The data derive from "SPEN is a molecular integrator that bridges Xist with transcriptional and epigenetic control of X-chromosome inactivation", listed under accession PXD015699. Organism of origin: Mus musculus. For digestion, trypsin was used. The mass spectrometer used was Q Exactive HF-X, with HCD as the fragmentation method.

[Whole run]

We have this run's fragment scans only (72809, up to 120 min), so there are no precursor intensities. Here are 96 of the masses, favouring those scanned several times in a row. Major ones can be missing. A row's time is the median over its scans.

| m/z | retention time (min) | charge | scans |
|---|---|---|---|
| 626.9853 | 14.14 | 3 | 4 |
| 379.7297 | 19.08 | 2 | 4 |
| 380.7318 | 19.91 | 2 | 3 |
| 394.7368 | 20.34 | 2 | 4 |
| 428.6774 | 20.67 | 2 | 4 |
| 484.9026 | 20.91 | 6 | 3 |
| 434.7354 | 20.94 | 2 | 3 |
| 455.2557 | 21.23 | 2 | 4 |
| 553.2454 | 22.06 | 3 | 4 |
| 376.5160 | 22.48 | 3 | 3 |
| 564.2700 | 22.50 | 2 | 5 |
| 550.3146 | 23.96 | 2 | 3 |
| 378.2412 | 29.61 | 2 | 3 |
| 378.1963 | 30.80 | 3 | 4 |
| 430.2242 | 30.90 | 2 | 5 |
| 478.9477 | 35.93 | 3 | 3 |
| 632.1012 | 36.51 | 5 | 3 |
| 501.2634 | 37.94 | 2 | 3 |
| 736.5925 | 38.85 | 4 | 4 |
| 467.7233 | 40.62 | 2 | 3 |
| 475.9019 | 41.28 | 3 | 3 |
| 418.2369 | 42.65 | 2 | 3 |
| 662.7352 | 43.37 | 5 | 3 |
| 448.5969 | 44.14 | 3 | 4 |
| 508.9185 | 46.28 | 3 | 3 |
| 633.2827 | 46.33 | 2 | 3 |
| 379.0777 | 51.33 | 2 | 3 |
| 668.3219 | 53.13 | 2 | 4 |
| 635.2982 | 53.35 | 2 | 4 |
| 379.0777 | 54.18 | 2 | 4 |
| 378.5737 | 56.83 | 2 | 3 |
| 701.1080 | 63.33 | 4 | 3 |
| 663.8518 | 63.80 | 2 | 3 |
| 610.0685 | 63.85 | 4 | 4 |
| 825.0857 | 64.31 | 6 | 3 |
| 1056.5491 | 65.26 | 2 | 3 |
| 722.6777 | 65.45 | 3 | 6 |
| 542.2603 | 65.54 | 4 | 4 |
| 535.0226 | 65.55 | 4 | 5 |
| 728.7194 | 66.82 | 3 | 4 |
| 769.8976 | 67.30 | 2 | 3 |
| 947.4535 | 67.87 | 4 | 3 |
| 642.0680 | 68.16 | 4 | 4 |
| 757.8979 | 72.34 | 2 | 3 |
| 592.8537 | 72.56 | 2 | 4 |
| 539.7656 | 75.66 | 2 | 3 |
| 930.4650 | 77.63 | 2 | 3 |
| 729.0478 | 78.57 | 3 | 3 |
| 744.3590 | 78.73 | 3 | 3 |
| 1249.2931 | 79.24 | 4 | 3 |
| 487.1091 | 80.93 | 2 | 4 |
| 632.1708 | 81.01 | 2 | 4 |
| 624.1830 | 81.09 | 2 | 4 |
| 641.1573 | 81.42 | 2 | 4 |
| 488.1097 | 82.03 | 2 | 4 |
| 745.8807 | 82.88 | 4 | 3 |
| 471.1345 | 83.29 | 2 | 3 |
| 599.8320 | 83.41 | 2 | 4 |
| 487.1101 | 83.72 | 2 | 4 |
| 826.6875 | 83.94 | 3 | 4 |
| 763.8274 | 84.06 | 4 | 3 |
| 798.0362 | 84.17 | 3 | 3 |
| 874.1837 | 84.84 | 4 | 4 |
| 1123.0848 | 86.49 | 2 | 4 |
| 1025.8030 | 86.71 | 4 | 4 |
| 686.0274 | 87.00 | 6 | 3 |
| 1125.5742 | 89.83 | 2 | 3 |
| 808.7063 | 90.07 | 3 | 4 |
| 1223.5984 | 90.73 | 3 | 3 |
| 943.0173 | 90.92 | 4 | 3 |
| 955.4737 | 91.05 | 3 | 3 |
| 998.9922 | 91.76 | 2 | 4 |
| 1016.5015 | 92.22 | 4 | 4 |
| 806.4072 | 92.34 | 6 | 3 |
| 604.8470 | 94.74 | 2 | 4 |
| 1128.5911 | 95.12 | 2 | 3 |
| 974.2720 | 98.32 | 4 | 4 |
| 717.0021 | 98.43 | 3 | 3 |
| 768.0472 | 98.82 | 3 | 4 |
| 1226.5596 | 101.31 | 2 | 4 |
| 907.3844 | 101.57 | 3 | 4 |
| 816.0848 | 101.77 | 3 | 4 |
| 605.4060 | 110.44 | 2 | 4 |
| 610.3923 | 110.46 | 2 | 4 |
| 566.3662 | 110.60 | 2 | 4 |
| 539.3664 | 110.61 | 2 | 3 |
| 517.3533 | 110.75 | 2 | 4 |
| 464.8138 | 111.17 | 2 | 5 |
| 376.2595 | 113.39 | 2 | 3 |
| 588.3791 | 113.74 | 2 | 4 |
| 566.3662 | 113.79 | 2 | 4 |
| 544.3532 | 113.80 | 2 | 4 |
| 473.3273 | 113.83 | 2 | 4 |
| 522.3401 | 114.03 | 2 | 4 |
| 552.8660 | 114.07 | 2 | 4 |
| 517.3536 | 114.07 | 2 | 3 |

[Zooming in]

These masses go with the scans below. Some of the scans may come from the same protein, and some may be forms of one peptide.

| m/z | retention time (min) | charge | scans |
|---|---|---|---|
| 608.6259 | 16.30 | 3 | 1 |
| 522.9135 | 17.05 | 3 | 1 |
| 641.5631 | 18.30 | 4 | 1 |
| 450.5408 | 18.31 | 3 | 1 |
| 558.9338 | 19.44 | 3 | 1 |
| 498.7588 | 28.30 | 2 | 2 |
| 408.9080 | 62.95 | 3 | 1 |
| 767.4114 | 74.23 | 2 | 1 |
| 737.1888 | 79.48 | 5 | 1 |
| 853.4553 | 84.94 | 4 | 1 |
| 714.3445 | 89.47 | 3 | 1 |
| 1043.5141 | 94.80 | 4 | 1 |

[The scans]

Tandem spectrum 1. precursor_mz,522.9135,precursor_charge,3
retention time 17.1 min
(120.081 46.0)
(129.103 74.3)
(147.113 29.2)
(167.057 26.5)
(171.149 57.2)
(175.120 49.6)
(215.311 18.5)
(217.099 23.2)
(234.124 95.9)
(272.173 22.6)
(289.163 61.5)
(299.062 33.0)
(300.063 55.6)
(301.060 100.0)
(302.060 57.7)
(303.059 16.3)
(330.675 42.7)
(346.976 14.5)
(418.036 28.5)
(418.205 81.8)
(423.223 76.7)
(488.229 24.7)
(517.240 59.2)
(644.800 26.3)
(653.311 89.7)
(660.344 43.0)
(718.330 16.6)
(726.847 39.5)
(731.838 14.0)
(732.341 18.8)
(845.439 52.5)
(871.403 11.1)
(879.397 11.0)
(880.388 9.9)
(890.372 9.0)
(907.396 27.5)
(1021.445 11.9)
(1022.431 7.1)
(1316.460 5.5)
Proposed sequence: NFGRESSENKENR
Confidence in the match: 0.99
Alternative assignments: -
Interpreted peaks: 234.124 a(2), 653.311 y(11)^2, 418.205 y(3), 289.163 y(2), 517.240 precursor-NH3^3, 175.120 y(1), 120.081 immonium F, 660.344 y(5), 330.675 y(5)^2, 726.847 y(12)^2, 907.396 b(8), 644.800 y(11)-NH3^2, 718.330 y(12)-NH3^2, 1021.445 b(9), 879.397 a(8), 890.372 b(8)-NH3

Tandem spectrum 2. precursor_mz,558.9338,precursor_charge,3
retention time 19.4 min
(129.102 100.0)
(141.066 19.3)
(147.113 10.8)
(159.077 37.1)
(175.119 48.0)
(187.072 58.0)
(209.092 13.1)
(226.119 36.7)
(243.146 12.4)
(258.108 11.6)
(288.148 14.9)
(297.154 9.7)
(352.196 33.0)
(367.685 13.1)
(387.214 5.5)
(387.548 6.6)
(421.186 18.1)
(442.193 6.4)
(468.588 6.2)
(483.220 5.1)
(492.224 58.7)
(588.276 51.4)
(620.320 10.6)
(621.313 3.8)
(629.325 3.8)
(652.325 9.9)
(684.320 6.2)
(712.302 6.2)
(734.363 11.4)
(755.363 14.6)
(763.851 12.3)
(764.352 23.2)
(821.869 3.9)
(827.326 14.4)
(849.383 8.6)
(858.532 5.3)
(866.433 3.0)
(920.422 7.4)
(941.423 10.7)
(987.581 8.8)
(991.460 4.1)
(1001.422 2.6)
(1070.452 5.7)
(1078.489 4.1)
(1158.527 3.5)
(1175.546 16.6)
Proposed sequence: GEANKPSAADNKAMDR
Confidence in the match: 0.99
Alternative assignments: -
Interpreted peaks: 492.224 y(4), 187.072 b(2), 588.276 y(11)^2, 175.119 y(1), 159.077 a(2), 421.186 y(3), 1175.546 y(11), 755.363 b(8), 367.685 y(6)^2, 243.146 int(NK), 258.108 b(3), 734.363 y(6), 941.423 b(10), 620.320 y(5), 652.325 y(12)^2, 849.383 y(7), 920.422 y(8), 442.193 int(PSAAD), 684.320 b(7), 483.220 b(5)-NH3, 991.460 y(9), 1078.489 y(10), 1158.527 y(11)-NH3

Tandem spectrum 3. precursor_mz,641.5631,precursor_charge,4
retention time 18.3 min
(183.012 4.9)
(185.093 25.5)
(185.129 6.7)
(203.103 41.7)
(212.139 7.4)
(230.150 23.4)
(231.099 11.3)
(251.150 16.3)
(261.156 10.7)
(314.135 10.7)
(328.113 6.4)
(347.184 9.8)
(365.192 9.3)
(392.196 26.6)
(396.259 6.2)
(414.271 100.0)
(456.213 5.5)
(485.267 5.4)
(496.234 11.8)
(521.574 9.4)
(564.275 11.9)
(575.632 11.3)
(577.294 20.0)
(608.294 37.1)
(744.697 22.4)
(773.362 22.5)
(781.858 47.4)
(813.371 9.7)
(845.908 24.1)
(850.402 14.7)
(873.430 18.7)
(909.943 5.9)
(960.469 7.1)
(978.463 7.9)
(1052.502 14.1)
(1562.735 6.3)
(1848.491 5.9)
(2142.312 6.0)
Proposed sequence: KTTEGPSATKPDDKEQSKEMNNK
Confidence in the match: 0.90
Alternative assignments: -
Interpreted peaks: 781.858 y(13)^2, 845.908 y(14)^2, 230.150 b(2), 873.430 b(9), 850.402 y(7), 1052.502 y(19)^2, 564.275 y(14)^3, 261.156 y(2), 521.574 y(13)^3, 978.463 y(8), 212.139 b(2)-H2O, 960.469 y(8)-H2O, 328.113 int(PDD)

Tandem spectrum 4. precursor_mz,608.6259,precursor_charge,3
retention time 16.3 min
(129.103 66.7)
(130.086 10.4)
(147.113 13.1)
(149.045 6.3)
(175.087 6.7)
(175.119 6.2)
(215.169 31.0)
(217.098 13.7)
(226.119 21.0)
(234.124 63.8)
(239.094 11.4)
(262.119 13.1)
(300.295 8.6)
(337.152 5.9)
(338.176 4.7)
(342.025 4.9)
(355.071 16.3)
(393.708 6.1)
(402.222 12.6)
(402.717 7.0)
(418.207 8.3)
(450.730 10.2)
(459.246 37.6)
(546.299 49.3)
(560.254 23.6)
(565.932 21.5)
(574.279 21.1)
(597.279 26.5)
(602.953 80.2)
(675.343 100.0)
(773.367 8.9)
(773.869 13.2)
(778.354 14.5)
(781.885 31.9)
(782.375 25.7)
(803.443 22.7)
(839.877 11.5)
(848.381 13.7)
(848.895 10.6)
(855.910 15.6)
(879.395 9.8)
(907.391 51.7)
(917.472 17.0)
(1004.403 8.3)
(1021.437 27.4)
Against scan 1, this peptide measures about 257.14 Da heavier. Shared peaks include scan 1's b(8) and b(9). Shifted by that mass, divided by the ion's charge: scan 1's y(2) to 546.299 (y(4) here), y(3) to 675.343 (y(5) here), y(5) to 917.472 (y(7) here), y(5)^2 to 459.246 (y(7)^2 here), y(11)^2 to 781.885 (y(13)^2 here).
Proposed sequence: NFGRESSENKENREK
Confidence in the match: 0.99
Alternative assignments: -
Interpreted peaks: 675.343 y(5), 602.953 precursor-NH3^3, 129.103 y(1)-H2O, 234.124 a(2), 907.391 b(8), 546.299 y(4), 459.246 y(7)^2, 781.885 y(13)^2, 1021.437 b(9), 803.443 y(6), 917.472 y(7), 778.354 b(7), 773.869 y(13)-NH3^2+i, 147.113 y(1), 262.119 b(2), 402.222 y(6)^2, 130.086 y(1)-NH3, 450.730 y(7)-NH3^2, 879.395 a(8), 773.367 y(13)-NH3^2, 1004.403 b(9)-NH3, 393.708 y(6)-NH3^2, 337.152 b(6)-H2O^2, 338.176 y(5)^2

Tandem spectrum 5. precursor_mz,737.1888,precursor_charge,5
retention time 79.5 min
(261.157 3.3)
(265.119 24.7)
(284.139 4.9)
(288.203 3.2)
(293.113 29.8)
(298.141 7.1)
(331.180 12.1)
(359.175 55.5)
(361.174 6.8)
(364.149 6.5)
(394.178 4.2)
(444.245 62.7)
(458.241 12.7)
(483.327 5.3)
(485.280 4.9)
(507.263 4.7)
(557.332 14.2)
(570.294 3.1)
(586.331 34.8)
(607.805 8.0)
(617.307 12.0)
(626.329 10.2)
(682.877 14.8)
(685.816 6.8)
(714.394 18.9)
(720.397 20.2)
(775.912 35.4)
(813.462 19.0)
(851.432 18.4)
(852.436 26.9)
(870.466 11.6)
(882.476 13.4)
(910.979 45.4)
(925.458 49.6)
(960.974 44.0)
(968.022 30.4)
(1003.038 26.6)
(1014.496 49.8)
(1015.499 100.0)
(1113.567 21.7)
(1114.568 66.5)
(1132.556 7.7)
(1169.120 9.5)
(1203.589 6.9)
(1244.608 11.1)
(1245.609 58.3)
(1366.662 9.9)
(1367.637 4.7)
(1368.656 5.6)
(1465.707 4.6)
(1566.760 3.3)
Proposed sequence: ILKQPATQSDTYSMLALGNVWLQTLHQPTRDR
Confidence in the match: 0.90
Alternative assignments: -
Interpreted peaks: 910.979 y(15)^2, 775.912 y(12)^2, 1003.038 y(17)^2, 682.877 y(11)^2, 882.476 y(14)^2, 626.329 y(10)^2, 483.327 b(4), 1465.707 y(25)^2
Likely co-fragmented peptide: NLMVYMYLPEAK (2+), giving 359.175 b(3), 444.245 y(4), 458.241 b(4), 557.332 y(5), 720.397 y(6), 851.432 y(7), 1014.496 y(8), 1113.567 y(9), 1244.608 y(10)

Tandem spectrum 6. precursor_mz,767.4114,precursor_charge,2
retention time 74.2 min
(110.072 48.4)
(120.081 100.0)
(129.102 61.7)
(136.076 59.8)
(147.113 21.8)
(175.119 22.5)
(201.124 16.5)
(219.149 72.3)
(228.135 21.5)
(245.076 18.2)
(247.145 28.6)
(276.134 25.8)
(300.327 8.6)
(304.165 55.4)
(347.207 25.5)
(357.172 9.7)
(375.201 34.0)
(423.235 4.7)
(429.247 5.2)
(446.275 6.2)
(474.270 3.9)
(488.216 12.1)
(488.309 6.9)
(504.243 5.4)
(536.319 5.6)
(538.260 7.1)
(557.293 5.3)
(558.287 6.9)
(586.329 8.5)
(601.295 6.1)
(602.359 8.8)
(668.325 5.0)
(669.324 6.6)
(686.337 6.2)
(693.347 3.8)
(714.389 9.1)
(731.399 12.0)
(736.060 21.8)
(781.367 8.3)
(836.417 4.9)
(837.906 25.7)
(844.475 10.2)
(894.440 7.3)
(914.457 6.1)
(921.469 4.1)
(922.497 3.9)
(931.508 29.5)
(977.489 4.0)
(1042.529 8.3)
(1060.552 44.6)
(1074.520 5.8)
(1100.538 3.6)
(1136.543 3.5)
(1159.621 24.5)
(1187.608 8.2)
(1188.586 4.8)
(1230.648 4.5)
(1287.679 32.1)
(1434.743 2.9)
Proposed sequence: VFGAVESLENLEVK
Confidence in the match: 0.99
Alternative assignments: -
Interpreted peaks: 120.081 immonium F, 219.149 a(2), 129.102 y(1)-H2O, 304.165 b(3), 1060.552 y(9), 375.201 b(4), 1287.679 y(12), 931.508 y(8), 247.145 b(2), 276.134 int(FGA), 347.207 a(4), 147.113 y(1), 228.135 int(NL), 201.124 int(SL), 731.399 y(6), 844.475 y(7), 602.359 y(5), 1042.529 y(9)-H2O, 488.309 y(4), 446.275 a(5), 914.457 b(9)-H2O, 1230.648 y(11), 474.270 b(5), 1434.743 y(13)

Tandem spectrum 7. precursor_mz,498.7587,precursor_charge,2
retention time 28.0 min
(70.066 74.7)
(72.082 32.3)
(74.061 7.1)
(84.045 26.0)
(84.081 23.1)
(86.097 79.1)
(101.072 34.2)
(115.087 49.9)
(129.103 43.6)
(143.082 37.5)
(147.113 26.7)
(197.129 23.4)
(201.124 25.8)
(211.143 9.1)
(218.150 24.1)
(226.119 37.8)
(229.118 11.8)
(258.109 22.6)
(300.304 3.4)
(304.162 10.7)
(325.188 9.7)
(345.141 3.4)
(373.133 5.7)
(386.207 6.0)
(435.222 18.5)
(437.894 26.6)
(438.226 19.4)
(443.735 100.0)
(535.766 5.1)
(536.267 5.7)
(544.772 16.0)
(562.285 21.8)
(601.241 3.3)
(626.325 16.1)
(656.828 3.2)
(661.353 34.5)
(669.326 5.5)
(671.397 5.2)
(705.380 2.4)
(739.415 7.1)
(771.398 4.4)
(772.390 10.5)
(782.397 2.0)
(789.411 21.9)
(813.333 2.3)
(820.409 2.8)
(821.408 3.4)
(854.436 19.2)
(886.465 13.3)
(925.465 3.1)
Proposed sequence: unassigned

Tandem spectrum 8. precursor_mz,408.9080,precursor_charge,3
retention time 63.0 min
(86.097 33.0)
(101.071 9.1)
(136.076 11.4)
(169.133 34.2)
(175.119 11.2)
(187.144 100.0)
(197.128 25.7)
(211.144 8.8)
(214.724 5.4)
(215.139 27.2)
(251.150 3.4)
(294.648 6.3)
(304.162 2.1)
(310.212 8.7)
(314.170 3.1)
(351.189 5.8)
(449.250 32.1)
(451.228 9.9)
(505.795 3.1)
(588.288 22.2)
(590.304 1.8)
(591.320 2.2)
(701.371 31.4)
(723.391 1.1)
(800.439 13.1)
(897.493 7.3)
Proposed sequence: TLLPVLHFER
Confidence in the match: 0.99
Alternative assignments: -
Interpreted peaks: 187.144 a(2), 86.097 immonium L/I, 449.250 y(7)^2, 701.371 y(5), 215.139 b(2), 197.128 b(2)-H2O, 588.288 y(4), 800.439 y(6), 175.119 y(1), 451.228 y(3), 211.144 int(LP), 310.212 b(3)-H2O, 897.493 y(7), 294.648 y(4)^2, 351.189 y(5)^2, 251.150 int(LH), 505.795 y(8)^2, 304.162 y(2)

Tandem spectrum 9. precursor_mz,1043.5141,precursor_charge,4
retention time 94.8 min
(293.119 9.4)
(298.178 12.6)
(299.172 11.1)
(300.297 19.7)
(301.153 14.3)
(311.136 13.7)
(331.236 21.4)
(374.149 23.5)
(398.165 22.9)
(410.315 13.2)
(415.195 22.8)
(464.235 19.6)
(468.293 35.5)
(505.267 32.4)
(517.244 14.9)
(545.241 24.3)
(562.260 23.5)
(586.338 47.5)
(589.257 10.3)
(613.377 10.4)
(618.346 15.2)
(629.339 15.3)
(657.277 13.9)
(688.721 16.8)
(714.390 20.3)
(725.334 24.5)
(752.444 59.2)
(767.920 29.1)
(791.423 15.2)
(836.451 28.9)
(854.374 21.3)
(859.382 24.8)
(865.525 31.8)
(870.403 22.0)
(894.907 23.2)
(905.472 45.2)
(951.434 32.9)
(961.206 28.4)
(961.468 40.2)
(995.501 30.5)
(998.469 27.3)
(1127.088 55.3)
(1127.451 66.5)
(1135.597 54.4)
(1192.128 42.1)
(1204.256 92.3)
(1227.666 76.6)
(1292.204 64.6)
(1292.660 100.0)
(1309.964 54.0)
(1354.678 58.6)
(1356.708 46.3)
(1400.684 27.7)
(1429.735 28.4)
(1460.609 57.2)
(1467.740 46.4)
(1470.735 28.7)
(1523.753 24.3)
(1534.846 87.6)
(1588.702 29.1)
Proposed sequence: DKGNFYEASDWFKEALQINQDHPDAWSLIGNLHLAK
Confidence in the match: 0.99
Alternative assignments: -
Interpreted peaks: 1534.846 y(14), 1227.666 y(22)^2, 1127.451 b(10), 752.444 y(7), 1460.609 b(12), 1127.088 y(20)-NH3^2, 1135.597 y(20)^2, 1309.964 y(34)^3, 1192.128 y(21)^2, 468.293 y(4), 951.434 b(16)^2, 865.525 y(8), 1588.702 b(13), 767.920 y(14)^2, 836.451 y(15)^2, 1429.735 y(25)^2, 859.382 b(14)^2, 725.334 b(6), 545.241 b(5)-NH3, 562.260 b(5), 894.907 b(15)^2, 398.165 b(4)-NH3, 415.195 b(4), 331.236 y(3), 854.374 b(7), 301.153 b(3), 657.277 b(11)^2

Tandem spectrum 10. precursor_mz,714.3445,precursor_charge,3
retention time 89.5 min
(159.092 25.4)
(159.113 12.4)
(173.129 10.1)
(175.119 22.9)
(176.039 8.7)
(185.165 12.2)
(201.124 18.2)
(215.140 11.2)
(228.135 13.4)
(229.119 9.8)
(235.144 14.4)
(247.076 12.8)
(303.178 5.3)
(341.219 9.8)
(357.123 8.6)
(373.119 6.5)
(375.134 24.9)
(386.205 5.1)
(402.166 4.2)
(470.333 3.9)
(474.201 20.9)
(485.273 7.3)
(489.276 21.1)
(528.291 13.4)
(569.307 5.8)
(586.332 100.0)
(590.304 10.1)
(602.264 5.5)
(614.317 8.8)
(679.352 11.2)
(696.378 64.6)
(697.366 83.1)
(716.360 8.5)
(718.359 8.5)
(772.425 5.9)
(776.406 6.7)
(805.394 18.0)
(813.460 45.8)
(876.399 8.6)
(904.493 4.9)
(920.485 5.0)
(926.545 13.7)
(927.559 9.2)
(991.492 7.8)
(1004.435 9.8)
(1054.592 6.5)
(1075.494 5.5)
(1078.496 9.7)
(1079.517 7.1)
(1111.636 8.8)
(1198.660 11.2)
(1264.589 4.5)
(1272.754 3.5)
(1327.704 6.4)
Proposed sequence: GSGQGTIYLWSWSQTWAGR
Confidence in the match: 0.90
Alternative assignments: -
Interpreted peaks: 159.092 immonium W, 175.119 y(1), 805.394 y(7), 590.304 y(5), 1078.496 y(9), 718.359 y(6), 303.178 y(3), 1264.589 y(10)

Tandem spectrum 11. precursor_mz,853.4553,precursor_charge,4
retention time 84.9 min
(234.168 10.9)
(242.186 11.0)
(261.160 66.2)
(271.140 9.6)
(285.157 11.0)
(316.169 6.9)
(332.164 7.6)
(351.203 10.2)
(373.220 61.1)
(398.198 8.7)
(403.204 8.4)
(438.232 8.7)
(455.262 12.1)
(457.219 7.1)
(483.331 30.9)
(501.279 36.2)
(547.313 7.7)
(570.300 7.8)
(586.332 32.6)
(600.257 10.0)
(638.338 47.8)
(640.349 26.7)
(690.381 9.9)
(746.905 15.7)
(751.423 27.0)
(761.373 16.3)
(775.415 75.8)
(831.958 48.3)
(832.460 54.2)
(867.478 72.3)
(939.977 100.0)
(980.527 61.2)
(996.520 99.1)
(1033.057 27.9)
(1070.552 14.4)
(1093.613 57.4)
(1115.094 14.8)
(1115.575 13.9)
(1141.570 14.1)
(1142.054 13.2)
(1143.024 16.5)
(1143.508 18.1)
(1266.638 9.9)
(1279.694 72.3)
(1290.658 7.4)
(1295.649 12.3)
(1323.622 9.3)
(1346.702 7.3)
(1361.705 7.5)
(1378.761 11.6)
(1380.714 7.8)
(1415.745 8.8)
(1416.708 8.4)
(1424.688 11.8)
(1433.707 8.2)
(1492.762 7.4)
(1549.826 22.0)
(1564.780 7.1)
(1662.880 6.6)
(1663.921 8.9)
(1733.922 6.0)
Relative to scan 5, the neutral mass is about 271.12 Da lighter. The peaks in common include that scan's b(4). Shifted by that mass, divided by the ion's charge: scan 5's y(11)^2 to 547.313 (y(9)^2 here), y(12)^2 to 640.349 (y(10)^2 here), y(14)^2 to 746.905 (y(12)^2 here), y(15)^2 to 775.415 (y(13)^2 here), y(17)^2 to 867.478 (y(15)^2 here).
Proposed sequence: ILKQPATQSDTYSMLALGNVWLQTLHQPTR
Confidence in the match: 0.99
Alternative assignments: -
Interpreted peaks: 775.415 y(13)^2, 867.478 y(15)^2, 1279.694 y(10), 980.527 y(8), 373.220 y(3), 1093.613 y(9), 832.460 y(14)^2+i, 831.958 y(14)^2, 638.338 y(5), 501.279 y(4), 483.331 b(4), 1033.057 y(18)^2, 751.423 y(6), 640.349 y(10)^2, 1549.826 y(13), 746.905 y(12)^2, 1378.761 y(11), 242.186 int(LK), 285.157 int(LGN), 271.140 int(GNV), 1416.708 b(13)-NH3, 403.204 int(SMLA), 547.313 y(9)^2, 332.164 int(SML), 1346.702 b(12), 457.219 int(GNVW), 1564.780 b(14), 316.169 int(MLA)

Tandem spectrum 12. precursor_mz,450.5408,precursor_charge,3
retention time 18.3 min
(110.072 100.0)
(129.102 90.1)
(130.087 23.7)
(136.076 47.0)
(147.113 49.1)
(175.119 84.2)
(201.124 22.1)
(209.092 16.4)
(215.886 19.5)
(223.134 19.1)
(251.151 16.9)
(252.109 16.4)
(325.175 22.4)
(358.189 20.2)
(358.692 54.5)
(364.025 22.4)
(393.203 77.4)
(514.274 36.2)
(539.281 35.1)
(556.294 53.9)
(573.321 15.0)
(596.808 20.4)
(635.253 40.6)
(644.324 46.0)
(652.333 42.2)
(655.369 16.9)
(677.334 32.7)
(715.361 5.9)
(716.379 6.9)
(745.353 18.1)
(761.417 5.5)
Proposed sequence: HNGPNDASDGTVR(+10.01)
Confidence in the match: 0.60
Alternative assignments: -
Interpreted peaks: 110.072 immonium H, 644.324 y(6), 635.253 b(6), 539.281 y(5)-H2O, 252.109 b(2), 715.361 y(7)

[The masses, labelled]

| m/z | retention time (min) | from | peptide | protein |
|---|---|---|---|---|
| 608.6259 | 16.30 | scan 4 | NFGRESSENKENREK | Ubap2 |
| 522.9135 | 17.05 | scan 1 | NFGRESSENKENR | Ubap2 |
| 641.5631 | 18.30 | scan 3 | KTTEGPSATKPDDKEQSKEMNNK | Map6 |
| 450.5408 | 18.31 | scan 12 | HNGPNDASDGTVR(+10.01) (uncertain) | Hnrnph3, if the peptide is right |
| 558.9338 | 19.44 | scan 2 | GEANKPSAADNKAMDR | Map6 |
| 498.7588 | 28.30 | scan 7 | no label | - |
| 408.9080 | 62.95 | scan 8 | TLLPVLHFER | Fbxo5 |
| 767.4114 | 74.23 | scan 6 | VFGAVESLENLEVK | Nup210 |
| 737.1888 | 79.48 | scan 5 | ILKQPATQSDTYSMLALGNVWLQTLHQPTRDR | Ctr9 |
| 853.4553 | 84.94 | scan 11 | ILKQPATQSDTYSMLALGNVWLQTLHQPTR | Ctr9 |
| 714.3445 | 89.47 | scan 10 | GSGQGTIYLWSWSQTWAGR | LRWD1 |
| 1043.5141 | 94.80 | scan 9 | DKGNFYEASDWFKEALQINQDHPDAWSLIGNLHLAK | Ctr9 |

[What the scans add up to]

- Scans 1 and 4: 2 peptides of Ubiquitin-associated protein 2 (Ubap2, Q91VX2). These scans cover residues 108-122 of its 1132 residues.
- Scans 2 and 3: 2 peptides of Microtubule-associated protein 6 (Map6, Q7TSJ2). These scans cover residues 471-486 and 540-562 of its 906 residues.
- Scans 5, 9 and 11: 3 peptides of RNA polymerase-associated protein CTR9 homolog (Ctr9, Q62018). These scans cover residues 543-578 and 591-622 of its 1173 residues.